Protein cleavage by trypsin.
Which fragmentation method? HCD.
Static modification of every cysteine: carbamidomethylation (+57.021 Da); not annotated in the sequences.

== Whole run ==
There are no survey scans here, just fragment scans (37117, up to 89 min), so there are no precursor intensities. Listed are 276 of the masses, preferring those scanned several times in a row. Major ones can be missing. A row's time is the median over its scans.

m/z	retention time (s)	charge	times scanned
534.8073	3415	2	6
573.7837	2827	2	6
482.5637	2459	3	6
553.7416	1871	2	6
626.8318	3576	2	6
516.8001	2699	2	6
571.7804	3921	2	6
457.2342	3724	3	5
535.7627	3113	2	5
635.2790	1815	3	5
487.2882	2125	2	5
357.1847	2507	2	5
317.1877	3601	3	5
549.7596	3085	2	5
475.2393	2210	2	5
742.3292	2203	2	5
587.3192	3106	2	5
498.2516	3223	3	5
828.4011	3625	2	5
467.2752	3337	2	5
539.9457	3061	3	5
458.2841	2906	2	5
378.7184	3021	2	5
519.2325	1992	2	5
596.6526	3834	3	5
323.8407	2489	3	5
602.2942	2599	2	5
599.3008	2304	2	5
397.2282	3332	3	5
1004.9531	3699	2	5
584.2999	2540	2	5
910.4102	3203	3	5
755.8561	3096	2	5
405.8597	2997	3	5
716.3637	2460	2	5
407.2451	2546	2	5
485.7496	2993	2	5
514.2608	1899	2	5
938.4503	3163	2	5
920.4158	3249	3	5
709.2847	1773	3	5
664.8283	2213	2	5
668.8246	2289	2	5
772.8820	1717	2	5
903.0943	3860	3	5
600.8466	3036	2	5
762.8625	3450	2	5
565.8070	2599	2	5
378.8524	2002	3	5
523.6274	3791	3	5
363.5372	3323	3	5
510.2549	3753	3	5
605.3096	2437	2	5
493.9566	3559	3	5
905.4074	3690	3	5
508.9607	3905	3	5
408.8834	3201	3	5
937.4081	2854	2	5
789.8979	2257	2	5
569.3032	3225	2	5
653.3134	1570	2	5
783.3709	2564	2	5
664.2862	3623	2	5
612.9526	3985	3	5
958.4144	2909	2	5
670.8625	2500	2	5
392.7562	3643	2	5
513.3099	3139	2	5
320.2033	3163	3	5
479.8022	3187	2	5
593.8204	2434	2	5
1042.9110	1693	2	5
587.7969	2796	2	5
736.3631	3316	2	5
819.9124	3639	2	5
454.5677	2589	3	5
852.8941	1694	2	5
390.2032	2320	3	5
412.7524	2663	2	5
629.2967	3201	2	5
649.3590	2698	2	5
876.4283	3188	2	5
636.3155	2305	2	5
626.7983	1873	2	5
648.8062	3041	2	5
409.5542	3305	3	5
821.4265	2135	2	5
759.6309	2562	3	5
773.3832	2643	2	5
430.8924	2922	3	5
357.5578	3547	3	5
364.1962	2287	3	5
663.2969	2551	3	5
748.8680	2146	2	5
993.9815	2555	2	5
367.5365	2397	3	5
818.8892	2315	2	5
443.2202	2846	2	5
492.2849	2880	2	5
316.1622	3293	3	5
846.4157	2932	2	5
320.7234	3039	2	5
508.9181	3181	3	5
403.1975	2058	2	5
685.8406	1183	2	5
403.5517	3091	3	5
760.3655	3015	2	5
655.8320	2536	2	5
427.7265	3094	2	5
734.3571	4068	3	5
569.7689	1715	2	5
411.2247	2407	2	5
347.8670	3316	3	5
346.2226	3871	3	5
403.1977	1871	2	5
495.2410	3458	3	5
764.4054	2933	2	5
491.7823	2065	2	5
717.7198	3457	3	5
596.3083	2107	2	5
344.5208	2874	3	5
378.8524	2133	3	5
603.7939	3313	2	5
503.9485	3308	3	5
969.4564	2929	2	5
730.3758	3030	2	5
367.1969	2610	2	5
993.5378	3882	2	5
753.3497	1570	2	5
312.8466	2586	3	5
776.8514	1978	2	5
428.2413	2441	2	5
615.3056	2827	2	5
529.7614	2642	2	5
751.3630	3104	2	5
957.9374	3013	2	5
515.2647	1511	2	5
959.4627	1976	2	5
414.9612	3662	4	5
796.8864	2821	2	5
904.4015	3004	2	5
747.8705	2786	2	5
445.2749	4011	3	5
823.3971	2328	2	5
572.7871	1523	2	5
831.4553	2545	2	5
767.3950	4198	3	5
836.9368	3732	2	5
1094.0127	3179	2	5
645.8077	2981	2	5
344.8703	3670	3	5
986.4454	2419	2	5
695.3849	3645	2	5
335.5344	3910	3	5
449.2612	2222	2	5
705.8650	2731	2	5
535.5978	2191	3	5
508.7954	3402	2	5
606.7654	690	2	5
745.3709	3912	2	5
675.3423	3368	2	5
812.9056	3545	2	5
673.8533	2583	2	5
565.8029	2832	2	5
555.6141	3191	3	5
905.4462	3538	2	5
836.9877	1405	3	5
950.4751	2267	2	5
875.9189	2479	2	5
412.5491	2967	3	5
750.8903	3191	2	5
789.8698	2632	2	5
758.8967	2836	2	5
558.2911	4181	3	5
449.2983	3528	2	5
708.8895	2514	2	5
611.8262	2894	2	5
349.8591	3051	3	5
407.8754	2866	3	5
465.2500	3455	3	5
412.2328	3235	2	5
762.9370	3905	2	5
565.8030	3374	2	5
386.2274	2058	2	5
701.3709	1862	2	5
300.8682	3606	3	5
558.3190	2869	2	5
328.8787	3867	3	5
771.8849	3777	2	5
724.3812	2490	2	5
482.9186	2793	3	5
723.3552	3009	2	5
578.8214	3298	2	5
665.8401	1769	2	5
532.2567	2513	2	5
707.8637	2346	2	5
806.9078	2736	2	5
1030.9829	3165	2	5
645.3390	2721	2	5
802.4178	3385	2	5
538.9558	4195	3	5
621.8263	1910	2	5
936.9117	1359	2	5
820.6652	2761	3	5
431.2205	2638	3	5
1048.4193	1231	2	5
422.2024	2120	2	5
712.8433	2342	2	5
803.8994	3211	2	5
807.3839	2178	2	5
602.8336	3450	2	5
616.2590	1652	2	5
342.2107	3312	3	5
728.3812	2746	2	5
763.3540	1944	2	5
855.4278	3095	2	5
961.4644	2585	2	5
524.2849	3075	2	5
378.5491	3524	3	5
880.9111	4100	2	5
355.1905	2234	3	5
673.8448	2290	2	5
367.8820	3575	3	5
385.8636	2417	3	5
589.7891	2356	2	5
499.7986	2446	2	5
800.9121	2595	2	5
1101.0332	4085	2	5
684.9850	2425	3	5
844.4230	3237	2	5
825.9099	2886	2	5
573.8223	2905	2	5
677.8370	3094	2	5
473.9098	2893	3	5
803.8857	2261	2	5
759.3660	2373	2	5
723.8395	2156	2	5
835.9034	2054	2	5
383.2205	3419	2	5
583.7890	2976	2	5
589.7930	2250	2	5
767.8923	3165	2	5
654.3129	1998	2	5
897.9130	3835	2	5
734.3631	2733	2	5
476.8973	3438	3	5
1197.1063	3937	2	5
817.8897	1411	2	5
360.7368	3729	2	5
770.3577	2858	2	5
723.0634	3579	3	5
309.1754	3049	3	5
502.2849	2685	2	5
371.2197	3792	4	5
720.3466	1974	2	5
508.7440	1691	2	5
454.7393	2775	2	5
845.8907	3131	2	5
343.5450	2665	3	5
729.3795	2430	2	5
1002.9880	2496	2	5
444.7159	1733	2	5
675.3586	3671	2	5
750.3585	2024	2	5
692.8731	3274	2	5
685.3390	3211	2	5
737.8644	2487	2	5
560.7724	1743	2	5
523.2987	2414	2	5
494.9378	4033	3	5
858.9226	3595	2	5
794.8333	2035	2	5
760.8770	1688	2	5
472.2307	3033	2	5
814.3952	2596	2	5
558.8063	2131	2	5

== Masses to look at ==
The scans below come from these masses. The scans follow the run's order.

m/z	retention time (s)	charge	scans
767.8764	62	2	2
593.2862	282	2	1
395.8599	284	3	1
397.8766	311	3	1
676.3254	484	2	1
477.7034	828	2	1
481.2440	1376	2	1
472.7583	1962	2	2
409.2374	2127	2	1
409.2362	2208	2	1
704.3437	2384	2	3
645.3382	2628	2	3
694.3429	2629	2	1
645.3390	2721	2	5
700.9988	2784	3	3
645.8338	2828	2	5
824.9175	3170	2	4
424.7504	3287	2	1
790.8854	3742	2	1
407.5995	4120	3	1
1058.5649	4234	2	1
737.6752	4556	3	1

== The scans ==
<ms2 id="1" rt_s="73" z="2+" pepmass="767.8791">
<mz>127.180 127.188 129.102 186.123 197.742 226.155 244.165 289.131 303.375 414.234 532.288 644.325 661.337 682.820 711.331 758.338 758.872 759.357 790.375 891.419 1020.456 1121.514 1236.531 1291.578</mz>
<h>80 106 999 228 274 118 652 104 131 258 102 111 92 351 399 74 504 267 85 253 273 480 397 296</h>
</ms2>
Peptide: LGKDTETEECKPK
Probability correct: 99%
Labelled peaks: y1-H2O = 129.102; internal GK = 186.123; y2-H2O = 226.155; y2 = 244.165; internal CK = 289.131; b4 = 414.234; y4 = 532.288; b6 = 644.325; y5 = 661.337; y11++ = 682.820; y12++ = 711.331; parent-H2O++ = 758.872; parent-NH3++ = 759.357; y6 = 790.375; y7 = 891.419; y8 = 1020.456; y9 = 1121.514; y10 = 1236.531; b11 = 1291.578

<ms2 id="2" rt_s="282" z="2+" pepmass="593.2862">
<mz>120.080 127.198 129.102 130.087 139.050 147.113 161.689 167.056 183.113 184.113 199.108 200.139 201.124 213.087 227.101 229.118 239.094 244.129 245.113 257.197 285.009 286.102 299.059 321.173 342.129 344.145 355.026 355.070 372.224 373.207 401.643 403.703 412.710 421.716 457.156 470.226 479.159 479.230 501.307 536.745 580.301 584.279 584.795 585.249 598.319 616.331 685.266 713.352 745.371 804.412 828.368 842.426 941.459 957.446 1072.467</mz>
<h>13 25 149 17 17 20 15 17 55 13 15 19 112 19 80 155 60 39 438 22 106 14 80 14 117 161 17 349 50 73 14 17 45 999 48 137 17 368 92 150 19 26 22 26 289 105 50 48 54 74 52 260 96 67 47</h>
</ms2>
Peptide: IDDPEDKKPE
Probability correct: 99%
Labelled peaks: a2 = 201.124; internal DP = 213.087; y2-H2O = 227.101; b2 = 229.118; internal DK = 244.129; y2 = 245.113; internal KK = 257.197; internal DPE = 342.129; b3 = 344.145; internal DKK = 372.224; y3 = 373.207; y7-H2O++ = 412.710; y7++ = 421.716; internal DDPE = 457.156; y8-H2O++ = 470.226; y8++ = 479.230; y4 = 501.307; y9++ = 536.745; parent-H2O++ = 584.279; y5-H2O = 598.319; y5 = 616.331; b6 = 685.266; y6 = 745.371; y7 = 842.426; b8 = 941.459; y8 = 957.446; y9 = 1072.467

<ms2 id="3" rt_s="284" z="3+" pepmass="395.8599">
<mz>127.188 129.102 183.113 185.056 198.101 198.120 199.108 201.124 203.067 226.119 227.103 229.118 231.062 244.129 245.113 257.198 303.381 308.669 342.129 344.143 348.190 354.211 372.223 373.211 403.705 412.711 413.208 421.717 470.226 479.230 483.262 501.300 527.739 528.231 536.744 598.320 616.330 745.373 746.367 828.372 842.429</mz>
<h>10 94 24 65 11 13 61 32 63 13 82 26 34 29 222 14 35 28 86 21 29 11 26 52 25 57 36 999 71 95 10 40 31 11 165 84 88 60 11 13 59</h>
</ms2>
The same neutral mass as scan 2, at another charge and at about the same time. The peaks in common include that scan's y3, y4, y5, y6, y7, y7++, y8++ and y9++.
Peptide: IDDPEDKKPE
Probability correct: 99%
Labelled peaks: a2 = 201.124; internal DD-CO = 203.067; y2-H2O = 227.103; b2 = 229.118; internal DD = 231.062; internal DK = 244.129; y2 = 245.113; internal KK = 257.198; y5++ = 308.669; internal DPE = 342.129; b3 = 344.143; internal DKK = 372.223; y3 = 373.211; y7-H2O++ = 412.711; y7-NH3++ = 413.208; y7++ = 421.717; y8-H2O++ = 470.226; y8++ = 479.230; y4 = 501.300; y9-H2O++ = 527.739; y9-NH3++ = 528.231; y9++ = 536.744; y5-H2O = 598.320; y5 = 616.330; y6 = 745.373; y7 = 842.429

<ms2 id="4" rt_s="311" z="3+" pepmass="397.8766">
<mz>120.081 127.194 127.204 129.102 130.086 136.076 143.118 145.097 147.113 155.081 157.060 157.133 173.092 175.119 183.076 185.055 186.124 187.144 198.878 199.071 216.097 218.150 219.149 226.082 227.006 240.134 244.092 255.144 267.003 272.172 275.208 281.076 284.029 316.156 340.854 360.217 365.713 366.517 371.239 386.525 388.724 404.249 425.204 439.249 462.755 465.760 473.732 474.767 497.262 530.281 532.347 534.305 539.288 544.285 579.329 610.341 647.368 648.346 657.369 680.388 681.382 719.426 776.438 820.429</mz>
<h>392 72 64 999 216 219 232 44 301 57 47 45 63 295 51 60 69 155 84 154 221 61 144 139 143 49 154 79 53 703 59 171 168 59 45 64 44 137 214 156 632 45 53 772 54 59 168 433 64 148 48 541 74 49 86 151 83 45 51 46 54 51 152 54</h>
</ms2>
Peptide: NEATGGKYVPR
Probability correct: 99%
Labelled peaks: Imm-Y = 136.076; internal AT-CO = 145.097; internal AT-H2O = 155.081; internal AT = 173.092; y1 = 175.119; y3++ = 186.124; a2 = 216.097; b2-H2O = 226.082; b2 = 244.092; y2-NH3 = 255.144; y2 = 272.172; y6++ = 360.217; y3 = 371.239; y7++ = 388.724; y8++ = 439.249; y9-H2O++ = 465.760; y9++ = 474.767; y10-H2O++ = 530.281; y4 = 534.305; y10++ = 539.288; y6 = 719.426; y7 = 776.438

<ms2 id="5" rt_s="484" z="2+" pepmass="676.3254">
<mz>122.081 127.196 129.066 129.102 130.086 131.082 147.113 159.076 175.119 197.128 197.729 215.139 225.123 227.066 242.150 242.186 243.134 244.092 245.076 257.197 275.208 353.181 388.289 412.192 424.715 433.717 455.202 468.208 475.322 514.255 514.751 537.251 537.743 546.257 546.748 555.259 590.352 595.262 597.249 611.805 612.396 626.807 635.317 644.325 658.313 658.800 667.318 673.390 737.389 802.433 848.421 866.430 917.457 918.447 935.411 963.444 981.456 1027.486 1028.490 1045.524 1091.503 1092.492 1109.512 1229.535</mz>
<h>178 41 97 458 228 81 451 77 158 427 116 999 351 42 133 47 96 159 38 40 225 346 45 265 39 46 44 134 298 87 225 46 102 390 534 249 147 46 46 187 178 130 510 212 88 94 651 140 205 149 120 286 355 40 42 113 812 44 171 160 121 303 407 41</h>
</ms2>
Peptide: ELQDEM(ox)DSLKK
Probability correct: 99%
Labelled peaks: y1-H2O = 129.102; y1-NH3 = 130.086; y1 = 147.113; a2 = 215.139; b2-H2O = 225.123; internal DE-H2O = 227.066; internal LQ = 242.150; internal LK = 242.186; b2 = 243.134; internal QD = 244.092; internal DE = 245.076; y2-H2O = 257.197; y2 = 275.208; b3-H2O = 353.181; y3 = 388.289; y7-H2O++ = 424.715; y7++ = 433.717; b4-H2O = 468.208; y4 = 475.322; y9-H2O++ = 546.257; y9-NH3++ = 546.748; y9++ = 555.259; y5 = 590.352; b5-H2O = 597.249; y10++ = 611.805; parent-CH4SO++ = 644.325; parent-H2O++ = 667.318; y6-CH4SO = 673.390; y6 = 737.389; y7-CH4SO = 802.433; y7-H2O = 848.421; y7 = 866.430; y8-CH4SO = 917.457; y8-H2O = 963.444; y8 = 981.456; y9-H2O = 1091.503; y9-NH3 = 1092.492; y9 = 1109.512

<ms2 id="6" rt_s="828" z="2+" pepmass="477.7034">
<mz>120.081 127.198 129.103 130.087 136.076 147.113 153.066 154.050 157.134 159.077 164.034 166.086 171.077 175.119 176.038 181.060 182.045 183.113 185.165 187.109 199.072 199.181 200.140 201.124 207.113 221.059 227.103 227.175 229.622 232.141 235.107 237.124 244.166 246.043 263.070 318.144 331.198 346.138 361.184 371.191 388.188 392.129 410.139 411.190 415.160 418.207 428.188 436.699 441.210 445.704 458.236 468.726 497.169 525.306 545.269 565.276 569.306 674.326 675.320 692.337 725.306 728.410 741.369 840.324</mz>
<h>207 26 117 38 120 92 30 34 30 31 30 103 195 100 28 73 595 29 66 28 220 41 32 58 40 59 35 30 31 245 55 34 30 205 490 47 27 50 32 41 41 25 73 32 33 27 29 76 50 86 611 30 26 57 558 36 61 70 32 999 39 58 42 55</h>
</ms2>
Peptide: DM(ox)FSPEGR
Probability correct: 99%
Labelled peaks: Imm-F = 120.081; y1 = 175.119; b2-CH4SO = 199.072; internal FS-CO = 207.113; internal PE = 227.103; y4++ = 229.622; y2 = 232.141; internal FS = 235.107; b2 = 263.070; b3-CH4SO = 346.138; y3 = 361.184; b3-H2O = 392.129; b3 = 410.139; y4-NH3 = 441.210; parent-CH4SO++ = 445.704; y4 = 458.236; b4 = 497.169; y5 = 545.269; y6-H2O = 674.326; y6 = 692.337

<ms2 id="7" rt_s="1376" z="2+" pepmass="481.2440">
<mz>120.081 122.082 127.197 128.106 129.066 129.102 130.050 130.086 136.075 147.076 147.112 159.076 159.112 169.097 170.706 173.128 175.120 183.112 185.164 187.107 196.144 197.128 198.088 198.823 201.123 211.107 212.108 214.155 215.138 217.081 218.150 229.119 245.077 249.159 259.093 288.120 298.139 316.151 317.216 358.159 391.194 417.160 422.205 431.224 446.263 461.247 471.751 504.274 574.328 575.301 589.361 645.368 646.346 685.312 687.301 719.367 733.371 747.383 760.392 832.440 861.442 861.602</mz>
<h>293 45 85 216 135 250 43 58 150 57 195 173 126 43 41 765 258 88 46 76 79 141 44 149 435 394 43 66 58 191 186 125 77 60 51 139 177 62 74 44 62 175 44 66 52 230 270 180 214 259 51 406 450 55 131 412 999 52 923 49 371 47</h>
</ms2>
Peptide: (ac)-SVSAEEVAK
Probability correct: 99%
Labelled peaks: y1-H2O = 129.102; b1 = 130.050; y1-NH3 = 130.086; y1 = 147.112; a2 = 201.123; b2-H2O = 211.107; y2 = 218.150; b2 = 229.119; internal SAE = 288.120; b3-H2O = 298.139; b3 = 316.151; y3 = 317.216; internal EEV = 358.159; internal SAEE = 417.160; y4 = 446.263; y5 = 575.301; y6 = 646.346; y7 = 733.371; y8 = 832.440

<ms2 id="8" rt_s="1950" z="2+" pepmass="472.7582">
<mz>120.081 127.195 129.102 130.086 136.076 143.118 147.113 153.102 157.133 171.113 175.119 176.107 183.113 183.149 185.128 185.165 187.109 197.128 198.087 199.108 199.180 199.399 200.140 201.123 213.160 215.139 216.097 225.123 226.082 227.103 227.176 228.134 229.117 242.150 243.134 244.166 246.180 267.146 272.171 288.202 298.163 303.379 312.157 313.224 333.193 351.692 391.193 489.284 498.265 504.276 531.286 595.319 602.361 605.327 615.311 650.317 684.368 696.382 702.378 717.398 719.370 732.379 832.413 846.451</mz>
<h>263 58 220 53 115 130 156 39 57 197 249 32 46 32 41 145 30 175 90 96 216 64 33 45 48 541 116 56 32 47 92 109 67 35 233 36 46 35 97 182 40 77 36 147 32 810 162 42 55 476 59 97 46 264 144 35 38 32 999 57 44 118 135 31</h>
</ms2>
Peptide: unidentified

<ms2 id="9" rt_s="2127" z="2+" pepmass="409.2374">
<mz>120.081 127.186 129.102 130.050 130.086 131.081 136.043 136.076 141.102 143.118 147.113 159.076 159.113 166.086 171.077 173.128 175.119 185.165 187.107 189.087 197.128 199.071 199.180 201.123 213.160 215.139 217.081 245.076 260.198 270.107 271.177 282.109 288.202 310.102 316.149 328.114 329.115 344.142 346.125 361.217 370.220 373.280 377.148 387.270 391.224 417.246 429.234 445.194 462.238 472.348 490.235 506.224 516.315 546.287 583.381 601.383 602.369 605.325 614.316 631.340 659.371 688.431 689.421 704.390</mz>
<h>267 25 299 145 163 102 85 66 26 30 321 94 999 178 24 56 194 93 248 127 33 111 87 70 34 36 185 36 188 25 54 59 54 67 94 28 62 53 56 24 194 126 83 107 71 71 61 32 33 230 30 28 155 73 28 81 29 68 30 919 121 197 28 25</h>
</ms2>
Peptide: ESEVLIK
Probability correct: 30%
Not ruled out: ESEVIIK (confidence 30%); ESEVLLK (confidence 30%)
Mass alone cannot separate the I and L versions.
Labelled peaks for the leading candidate: y1-H2O = 129.102; y1-NH3 = 130.086; y1 = 147.113; a2 = 189.087; b2-H2O = 199.071; b2 = 217.081; y2 = 260.198; internal SEV = 316.149; b3-H2O = 328.114; b3 = 346.125; y3 = 373.280; internal SEVL = 429.234; b4 = 445.194; y4 = 472.348; y5-H2O = 583.381; y5 = 601.383; y6 = 688.431

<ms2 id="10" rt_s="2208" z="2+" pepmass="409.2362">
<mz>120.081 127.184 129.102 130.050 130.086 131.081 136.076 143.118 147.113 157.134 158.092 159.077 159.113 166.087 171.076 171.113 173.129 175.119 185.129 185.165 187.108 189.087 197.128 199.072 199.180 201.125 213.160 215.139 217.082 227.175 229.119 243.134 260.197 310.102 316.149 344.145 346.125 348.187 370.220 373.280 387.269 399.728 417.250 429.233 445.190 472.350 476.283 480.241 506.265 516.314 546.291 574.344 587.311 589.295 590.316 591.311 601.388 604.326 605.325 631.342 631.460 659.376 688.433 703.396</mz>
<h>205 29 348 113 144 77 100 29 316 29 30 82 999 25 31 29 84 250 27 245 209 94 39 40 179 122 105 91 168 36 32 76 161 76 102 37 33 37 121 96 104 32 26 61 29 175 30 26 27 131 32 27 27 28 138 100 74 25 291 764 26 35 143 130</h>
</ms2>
Peptide: ESEVLIK
Probability correct: 30%
Not ruled out: ESEVIIK (confidence 30%); ESEVLLK (confidence 30%)
Mass alone cannot separate the I and L versions.
Labelled peaks for the leading candidate: y1-H2O = 129.102; y1-NH3 = 130.086; y1 = 147.113; a2 = 189.087; b2-H2O = 199.072; b2 = 217.082; y2 = 260.197; b3 = 346.125; y3 = 373.280; b4 = 445.190; y4 = 472.350; y5 = 601.388

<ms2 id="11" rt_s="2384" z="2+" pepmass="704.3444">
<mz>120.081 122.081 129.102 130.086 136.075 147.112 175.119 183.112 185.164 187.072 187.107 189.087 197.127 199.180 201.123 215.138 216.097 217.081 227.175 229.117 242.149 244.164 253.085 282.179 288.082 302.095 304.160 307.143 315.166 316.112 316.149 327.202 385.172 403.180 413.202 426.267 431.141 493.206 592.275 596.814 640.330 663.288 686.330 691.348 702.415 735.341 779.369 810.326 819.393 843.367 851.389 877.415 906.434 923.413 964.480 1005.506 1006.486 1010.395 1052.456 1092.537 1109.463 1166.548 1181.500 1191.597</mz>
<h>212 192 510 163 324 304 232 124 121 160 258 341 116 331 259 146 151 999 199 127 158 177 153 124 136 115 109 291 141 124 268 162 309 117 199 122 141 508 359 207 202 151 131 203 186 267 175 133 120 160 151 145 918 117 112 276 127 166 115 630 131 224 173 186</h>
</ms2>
Peptide: LLEEIM(ox)GESENK
Probability correct: 90%
Labelled peaks: y1-H2O = 129.102; y1-NH3 = 130.086; y1 = 147.112; a2 = 199.180; b2 = 227.175; y6 = 663.288; y7 = 810.326; y8 = 923.413; y9 = 1052.456; y10 = 1181.500

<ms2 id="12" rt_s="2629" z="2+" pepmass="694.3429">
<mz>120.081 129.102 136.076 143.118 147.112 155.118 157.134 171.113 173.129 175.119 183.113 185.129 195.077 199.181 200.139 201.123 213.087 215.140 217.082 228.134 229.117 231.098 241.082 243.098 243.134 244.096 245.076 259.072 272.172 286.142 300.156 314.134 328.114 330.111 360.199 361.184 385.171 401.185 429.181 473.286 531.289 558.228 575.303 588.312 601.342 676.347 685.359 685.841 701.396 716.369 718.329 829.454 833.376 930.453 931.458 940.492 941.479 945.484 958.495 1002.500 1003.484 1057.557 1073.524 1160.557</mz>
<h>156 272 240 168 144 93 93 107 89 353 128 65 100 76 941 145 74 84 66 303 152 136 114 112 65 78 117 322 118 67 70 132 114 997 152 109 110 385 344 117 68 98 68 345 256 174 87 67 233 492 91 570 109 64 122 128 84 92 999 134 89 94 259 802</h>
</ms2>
Peptide: NISDEQLGGIADR
Probability correct: 99%
Labelled peaks: internal LG-CO = 143.118; internal IA-CO = 157.134; internal LG = 171.113; internal IS-CO = 173.129; y1 = 175.119; internal IS-H2O = 183.113; internal IA = 185.129; a2 = 200.139; internal IS = 201.123; internal DE-CO = 217.082; b2 = 228.134; internal DE = 245.076; y6-NH3++ = 286.142; internal IAD = 300.156; y3 = 361.184; y5 = 531.289; y6 = 588.312; y7 = 701.396; y8 = 829.454; y9-H2O = 940.492; y9 = 958.495; y10 = 1073.524; y11 = 1160.557

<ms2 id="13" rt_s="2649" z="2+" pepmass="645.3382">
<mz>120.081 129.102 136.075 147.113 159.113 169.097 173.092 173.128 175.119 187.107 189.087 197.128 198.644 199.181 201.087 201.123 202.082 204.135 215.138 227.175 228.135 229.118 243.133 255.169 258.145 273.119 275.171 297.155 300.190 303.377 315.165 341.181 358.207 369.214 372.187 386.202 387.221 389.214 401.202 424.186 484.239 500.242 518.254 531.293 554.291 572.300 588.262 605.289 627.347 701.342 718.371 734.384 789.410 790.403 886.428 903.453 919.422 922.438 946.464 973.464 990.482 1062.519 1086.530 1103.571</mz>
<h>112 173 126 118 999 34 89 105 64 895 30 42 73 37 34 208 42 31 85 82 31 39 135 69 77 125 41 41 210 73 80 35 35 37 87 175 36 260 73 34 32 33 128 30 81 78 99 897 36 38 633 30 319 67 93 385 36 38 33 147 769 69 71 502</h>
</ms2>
Peptide: SVLSNAISENQK
Probability correct: 99%
Labelled peaks: y1-H2O = 129.102; y1 = 147.113; a2 = 159.113; b2-H2O = 169.097; internal LS-CO = 173.128; b2 = 187.107; internal LS = 201.123; internal SN = 202.082; y2-NH3 = 258.145; internal SNA = 273.119; y2 = 275.171; internal LSN-H2O = 297.155; b3 = 300.190; internal LSN = 315.165; b4-H2O = 369.214; y3-NH3 = 372.187; y7-H2O++ = 386.202; b4 = 387.221; y3 = 389.214; internal AISE = 401.202; b5-NH3 = 484.239; y4-H2O = 500.242; y4 = 518.254; b6-H2O = 554.291; b6 = 572.300; y5-NH3 = 588.262; y5 = 605.289; y6-NH3 = 701.342; y6 = 718.371; y7 = 789.410; y8-NH3 = 886.428; y8 = 903.453; y9-NH3 = 973.464; y9 = 990.482; y10-NH3 = 1086.530; y10 = 1103.571

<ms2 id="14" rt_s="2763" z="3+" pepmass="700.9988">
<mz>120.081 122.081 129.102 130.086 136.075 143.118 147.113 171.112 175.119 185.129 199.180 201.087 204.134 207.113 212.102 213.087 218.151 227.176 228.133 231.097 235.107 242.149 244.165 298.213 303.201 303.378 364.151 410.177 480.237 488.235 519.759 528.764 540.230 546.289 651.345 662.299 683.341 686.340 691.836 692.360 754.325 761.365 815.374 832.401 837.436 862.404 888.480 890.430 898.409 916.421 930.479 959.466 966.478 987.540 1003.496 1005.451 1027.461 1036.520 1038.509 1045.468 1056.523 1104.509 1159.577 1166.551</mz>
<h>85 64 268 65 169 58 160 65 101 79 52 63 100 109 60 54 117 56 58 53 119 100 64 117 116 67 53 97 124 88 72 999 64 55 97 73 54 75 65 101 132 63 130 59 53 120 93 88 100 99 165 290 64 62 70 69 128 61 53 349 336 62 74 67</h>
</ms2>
Peptide: KTEEPTETEPPTVDEDVGK
Probability correct: 99%
Labelled peaks: y1-H2O = 129.102; y1-NH3 = 130.086; y1 = 147.113; y2 = 204.134; internal TE-H2O = 213.087; internal TE = 231.097; y3 = 303.201; y9++ = 480.237; b4 = 488.235; y10-H2O++ = 519.759; y10++ = 528.764; y6 = 662.299; b6 = 686.340; y7 = 761.365; b7 = 815.374; b8-H2O = 898.409; b8 = 916.421; y9 = 959.466; b9-H2O = 1027.461; y10-H2O = 1038.509; b9 = 1045.468; y10 = 1056.523

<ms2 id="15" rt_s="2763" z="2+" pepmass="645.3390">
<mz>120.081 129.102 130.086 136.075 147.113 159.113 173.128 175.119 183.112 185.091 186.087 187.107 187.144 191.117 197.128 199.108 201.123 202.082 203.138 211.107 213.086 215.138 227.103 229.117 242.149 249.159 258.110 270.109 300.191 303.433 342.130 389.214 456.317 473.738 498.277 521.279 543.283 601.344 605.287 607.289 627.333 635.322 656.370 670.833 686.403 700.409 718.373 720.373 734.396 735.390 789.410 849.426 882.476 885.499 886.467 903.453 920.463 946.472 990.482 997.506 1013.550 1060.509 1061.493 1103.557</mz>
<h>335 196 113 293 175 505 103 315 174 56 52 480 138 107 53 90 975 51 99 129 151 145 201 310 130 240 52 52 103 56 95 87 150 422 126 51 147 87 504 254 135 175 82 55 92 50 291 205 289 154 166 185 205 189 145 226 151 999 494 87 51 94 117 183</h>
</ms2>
Same precursor as scan 13, but 2 min later. Recurring here: scan 13's y1, y3, y5, y6, y7, y8, y9 and y10.
Peptide: SVLSNAISENQK
Probability correct: 99%
Labelled peaks: y1-H2O = 129.102; y1-NH3 = 130.086; y1 = 147.113; a2 = 159.113; b2 = 187.107; b3 = 300.191; y3 = 389.214; y10-H2O++ = 543.283; y5 = 605.287; y6 = 718.373; y7 = 789.410; y8 = 903.453; y9 = 990.482; y10 = 1103.557
Likely interfering peptide: DLNPDVNAFQR/2 at m/z 644.81, with y1 = 175.119; b2 = 229.117; y4 = 521.279; y5 = 635.322; y6 = 734.396; y8 = 946.472; y9 = 1060.509

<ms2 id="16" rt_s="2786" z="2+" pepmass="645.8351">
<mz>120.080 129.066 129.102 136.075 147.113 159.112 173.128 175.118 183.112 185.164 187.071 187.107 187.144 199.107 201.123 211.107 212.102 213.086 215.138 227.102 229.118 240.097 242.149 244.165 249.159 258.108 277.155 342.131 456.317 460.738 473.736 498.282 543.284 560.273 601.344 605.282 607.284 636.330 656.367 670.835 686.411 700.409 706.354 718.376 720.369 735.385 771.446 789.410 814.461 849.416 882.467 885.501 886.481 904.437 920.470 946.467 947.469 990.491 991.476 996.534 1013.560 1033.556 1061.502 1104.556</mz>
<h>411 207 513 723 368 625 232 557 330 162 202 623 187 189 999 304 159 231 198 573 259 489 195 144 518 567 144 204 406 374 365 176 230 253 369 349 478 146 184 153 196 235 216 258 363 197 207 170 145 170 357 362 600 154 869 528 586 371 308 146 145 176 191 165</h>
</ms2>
Compared with scan 15, this peptide measures about 0.99 Da heavier. The peaks in common include that scan's b2, y1, y5, y6 and y7. Moved by the same mass: that scan's y8 to 904.437, y9 to 991.476, y10 to 1104.556.
Peptide: SVLSN(deam)AISENQK
Probability correct: 90%
Labelled peaks: y1-H2O = 129.102; y1 = 147.113; a2 = 159.112; b2 = 187.107; y5 = 605.282; y6 = 718.376; y7 = 789.410; y8 = 904.437; y9 = 991.476; y10 = 1104.556

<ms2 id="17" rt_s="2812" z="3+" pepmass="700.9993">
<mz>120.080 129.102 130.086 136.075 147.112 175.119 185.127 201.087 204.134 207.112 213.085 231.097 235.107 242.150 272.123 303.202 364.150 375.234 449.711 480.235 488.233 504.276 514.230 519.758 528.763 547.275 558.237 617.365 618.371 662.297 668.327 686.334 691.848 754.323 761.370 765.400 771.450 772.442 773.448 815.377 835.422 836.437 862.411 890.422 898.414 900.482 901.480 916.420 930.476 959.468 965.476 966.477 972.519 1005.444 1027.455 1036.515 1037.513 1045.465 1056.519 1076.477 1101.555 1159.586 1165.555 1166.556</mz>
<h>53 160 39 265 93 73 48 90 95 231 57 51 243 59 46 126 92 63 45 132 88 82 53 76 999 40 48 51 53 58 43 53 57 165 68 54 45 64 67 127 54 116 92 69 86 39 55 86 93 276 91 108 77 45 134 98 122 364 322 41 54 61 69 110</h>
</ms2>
The same precursor as scan 14. The peaks in common include that scan's y2, y3, y6, y7, y9, y9++, y10 and y10++.
Peptide: KTEEPTETEPPTVDEDVGK
Probability correct: 99%
Labelled peaks: y1-H2O = 129.102; y1-NH3 = 130.086; y1 = 147.112; y2 = 204.134; internal TE-H2O = 213.085; internal TE = 231.097; internal DVG = 272.123; y3 = 303.202; b8-H2O++ = 449.711; y9++ = 480.235; b4 = 488.233; b9-H2O++ = 514.230; y10-H2O++ = 519.758; y10++ = 528.763; y5 = 547.275; internal PTETE = 558.237; y6 = 662.297; b6-H2O = 668.327; b6 = 686.334; y7 = 761.370; b7 = 815.377; y8 = 862.411; b8-H2O = 898.414; b8 = 916.420; y9 = 959.468; b9-H2O = 1027.455; b9 = 1045.465; y10 = 1056.519

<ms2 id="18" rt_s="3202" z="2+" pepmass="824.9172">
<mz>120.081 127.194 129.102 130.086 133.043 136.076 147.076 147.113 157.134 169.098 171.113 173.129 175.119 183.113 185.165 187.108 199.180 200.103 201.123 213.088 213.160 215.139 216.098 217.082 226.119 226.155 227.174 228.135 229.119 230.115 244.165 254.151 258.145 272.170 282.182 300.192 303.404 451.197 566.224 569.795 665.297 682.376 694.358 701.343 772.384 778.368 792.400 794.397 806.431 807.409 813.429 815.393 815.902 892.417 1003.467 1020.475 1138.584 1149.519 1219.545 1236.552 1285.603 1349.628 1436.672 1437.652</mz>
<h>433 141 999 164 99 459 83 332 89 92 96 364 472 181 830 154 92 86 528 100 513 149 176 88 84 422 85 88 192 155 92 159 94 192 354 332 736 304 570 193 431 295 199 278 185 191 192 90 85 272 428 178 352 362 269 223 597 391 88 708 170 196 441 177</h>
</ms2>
Peptide: LVSLSEQNLVDCSGK
Probability correct: 99%
Labelled peaks: y1-H2O = 129.102; y1-NH3 = 130.086; Imm-C(cam) = 133.043; y1 = 147.113; internal SL-CO = 173.129; internal SL-H2O = 183.113; a2 = 185.165; y2-NH3 = 187.108; internal SL = 201.123; b2 = 213.160; internal SE = 217.082; internal NL = 228.135; b3-H2O = 282.182; b3 = 300.192; y4 = 451.197; y5 = 566.224; y6 = 665.297; y7 = 778.368; parent-H2O++ = 815.902; y8 = 892.417; y9 = 1020.475; y10 = 1149.519; y11 = 1236.552; y12 = 1349.628; y13 = 1436.672

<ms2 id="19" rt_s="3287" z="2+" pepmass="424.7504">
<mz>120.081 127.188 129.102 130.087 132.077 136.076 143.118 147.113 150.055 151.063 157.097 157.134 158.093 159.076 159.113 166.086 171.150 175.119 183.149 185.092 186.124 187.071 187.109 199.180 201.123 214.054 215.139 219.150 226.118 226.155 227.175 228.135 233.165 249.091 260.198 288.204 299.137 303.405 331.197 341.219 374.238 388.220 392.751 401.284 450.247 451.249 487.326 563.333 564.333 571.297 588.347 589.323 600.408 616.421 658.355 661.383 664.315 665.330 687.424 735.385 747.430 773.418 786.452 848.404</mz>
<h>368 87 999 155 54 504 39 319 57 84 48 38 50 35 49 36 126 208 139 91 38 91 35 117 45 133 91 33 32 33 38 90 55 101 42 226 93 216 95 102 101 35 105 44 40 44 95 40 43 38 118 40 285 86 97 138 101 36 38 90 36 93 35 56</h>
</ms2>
Peptide: TM(ox)LLNLK
Probability correct: 99%
Labelled peaks: y1-H2O = 129.102; y1-NH3 = 130.087; y1 = 147.113; b2-CH4SO = 185.092; b2 = 249.091; y2 = 260.198; y3 = 374.238; parent-CH4SO++ = 392.751; y4 = 487.326; b5-H2O = 571.297; y5 = 600.408

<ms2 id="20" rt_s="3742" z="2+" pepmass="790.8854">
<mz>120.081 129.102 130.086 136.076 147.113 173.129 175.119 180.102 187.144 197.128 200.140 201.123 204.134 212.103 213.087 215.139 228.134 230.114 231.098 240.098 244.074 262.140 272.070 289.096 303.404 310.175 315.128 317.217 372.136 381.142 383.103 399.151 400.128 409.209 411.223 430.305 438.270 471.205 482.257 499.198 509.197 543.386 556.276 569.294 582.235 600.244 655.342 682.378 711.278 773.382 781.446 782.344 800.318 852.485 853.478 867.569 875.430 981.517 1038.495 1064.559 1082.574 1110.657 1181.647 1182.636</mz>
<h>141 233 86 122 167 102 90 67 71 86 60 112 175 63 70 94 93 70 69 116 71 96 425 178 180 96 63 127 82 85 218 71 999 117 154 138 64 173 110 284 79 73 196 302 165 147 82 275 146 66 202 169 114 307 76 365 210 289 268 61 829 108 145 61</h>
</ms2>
Peptide: CQQ(-nh3)VTEAVLSATYK
Probability correct: 65%
Not ruled out: CQ(-nh3)QVTEAVLSATYK (confidence 10%)
Localization is not certain.
Labelled peaks for the leading candidate: y1-H2O = 129.102; y1-NH3 = 130.086; Imm-Y = 136.076; y1 = 147.113; internal VT-CO = 173.129; internal VT = 201.123; internal QQ(-nh3)-CO = 212.103; internal TE-H2O = 213.087; internal TE = 231.098; internal QQ(-nh3) = 240.098; b2-NH3 = 272.070; b2 = 289.096; y2 = 310.175; a3 = 372.136; b3-NH3 = 383.103; b3 = 400.128; y3 = 411.223; a4 = 471.205; y4 = 482.257; b4 = 499.198; y5 = 569.294; b5-H2O = 582.235; b5 = 600.244; y6 = 682.378; b6-H2O = 711.278; y7 = 781.446; b7 = 800.318; y8 = 852.485; y9 = 981.517; y10-H2O = 1064.559; y10 = 1082.574; y11 = 1181.647

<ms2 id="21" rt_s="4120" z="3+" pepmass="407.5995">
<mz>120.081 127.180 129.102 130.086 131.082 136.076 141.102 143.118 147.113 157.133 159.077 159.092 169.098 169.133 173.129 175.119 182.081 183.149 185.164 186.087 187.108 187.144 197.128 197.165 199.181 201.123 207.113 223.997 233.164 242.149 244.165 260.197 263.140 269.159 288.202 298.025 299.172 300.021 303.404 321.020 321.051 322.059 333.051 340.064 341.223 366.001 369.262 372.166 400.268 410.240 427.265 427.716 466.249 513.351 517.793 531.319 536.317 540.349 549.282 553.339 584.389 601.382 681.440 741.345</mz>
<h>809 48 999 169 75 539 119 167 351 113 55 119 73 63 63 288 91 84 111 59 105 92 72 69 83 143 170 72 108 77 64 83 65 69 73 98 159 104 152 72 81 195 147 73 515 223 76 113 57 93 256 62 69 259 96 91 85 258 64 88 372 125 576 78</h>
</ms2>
Peptide: KLQGLPALRPK
Probability correct: 99%
Labelled peaks: y1-H2O = 129.102; y1-NH3 = 130.086; y1 = 147.113; y2 = 244.165; internal LQG = 299.172; y6++ = 341.223; y3 = 400.268; b4-NH3 = 410.240; b4 = 427.265; y4 = 513.351; b5 = 540.349; y5 = 584.389; y6 = 681.440

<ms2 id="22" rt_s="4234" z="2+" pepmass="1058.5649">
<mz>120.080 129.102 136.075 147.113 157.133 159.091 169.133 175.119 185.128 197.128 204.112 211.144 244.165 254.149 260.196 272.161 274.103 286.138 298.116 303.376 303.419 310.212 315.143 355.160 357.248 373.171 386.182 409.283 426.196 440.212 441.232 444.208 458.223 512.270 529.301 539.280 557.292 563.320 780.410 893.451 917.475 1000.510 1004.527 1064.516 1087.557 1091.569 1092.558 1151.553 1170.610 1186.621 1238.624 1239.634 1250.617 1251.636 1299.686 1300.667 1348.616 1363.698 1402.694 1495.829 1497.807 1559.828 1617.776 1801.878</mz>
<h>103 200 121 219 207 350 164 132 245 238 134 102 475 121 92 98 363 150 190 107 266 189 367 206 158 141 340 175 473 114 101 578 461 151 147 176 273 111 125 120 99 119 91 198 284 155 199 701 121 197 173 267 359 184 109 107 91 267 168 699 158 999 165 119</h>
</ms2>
Peptide: AISADVPVLVSGNCGLGM(ox)VLK
Probability correct: 99%
Labelled peaks: y1-H2O = 129.102; y1 = 147.113; a2 = 157.133; b2 = 185.128; a3 = 244.165; b3-H2O = 254.149; y2 = 260.196; b3 = 272.161; internal SAD = 274.103; internal ADV = 286.138; internal PVL = 310.212; internal SADV = 373.171; internal VPVL = 409.283; b5-H2O = 440.212; b5 = 458.223; b6-H2O = 539.280; b6 = 557.292; y5 = 563.320; y15++ = 780.410; y8 = 893.451; y10 = 1064.516; y11-CH4SO = 1087.557; y11 = 1151.553; y12-CH4SO = 1186.621; y12 = 1250.617; y13 = 1363.698; y15-CH4SO = 1495.829; y15 = 1559.828

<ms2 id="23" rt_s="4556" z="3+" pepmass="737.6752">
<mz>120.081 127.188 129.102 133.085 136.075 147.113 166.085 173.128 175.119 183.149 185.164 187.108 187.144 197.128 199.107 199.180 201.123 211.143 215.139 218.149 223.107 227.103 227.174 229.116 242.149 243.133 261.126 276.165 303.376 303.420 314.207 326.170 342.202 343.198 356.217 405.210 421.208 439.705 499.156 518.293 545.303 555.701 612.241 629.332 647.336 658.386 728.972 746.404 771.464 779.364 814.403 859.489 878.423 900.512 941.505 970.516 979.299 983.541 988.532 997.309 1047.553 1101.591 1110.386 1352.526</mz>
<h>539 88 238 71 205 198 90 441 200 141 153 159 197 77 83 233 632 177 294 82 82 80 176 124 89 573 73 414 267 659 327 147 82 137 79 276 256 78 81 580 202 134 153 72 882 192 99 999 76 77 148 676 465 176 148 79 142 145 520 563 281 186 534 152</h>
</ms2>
Peptide: VDM(ox)M(ox)DDEELLELVELETR
Probability correct: 99%
Labelled peaks: y1 = 175.119; a2 = 187.108; y2 = 276.165; internal ELV = 342.202; internal ELL = 356.217; y3 = 405.210; y4 = 518.293; y5 = 647.336; y6 = 746.404; y7 = 859.489; y8-H2O = 970.516; b8-H2O = 979.299; y8 = 988.532; b8 = 997.309; b11 = 1352.526

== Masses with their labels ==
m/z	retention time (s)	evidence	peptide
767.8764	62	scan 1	LGKDTETEECKPK
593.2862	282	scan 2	IDDPEDKKPE
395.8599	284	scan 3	IDDPEDKKPE
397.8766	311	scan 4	NEATGGKYVPR
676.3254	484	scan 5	ELQDEM(ox)DSLKK
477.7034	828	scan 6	DM(ox)FSPEGR
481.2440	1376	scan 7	(ac)-SVSAEEVAK
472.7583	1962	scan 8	unknown
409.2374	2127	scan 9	ESEVLIK (I or L uncertain)
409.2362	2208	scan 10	ESEVLIK (I or L uncertain)
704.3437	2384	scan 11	LLEEIM(ox)GESENK
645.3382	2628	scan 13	SVLSNAISENQK
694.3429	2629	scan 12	NISDEQLGGIADR
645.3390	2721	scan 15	SVLSNAISENQK
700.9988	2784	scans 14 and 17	KTEEPTETEPPTVDEDVGK
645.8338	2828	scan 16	SVLSN(deam)AISENQK
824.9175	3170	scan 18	LVSLSEQNLVDCSGK
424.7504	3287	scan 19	TM(ox)LLNLK
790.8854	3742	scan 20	CQQ(-nh3)VTEAVLSATYK (uncertain)
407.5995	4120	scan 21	KLQGLPALRPK
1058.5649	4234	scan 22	AISADVPVLVSGNCGLGM(ox)VLK
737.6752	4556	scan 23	VDM(ox)M(ox)DDEELLELVELETR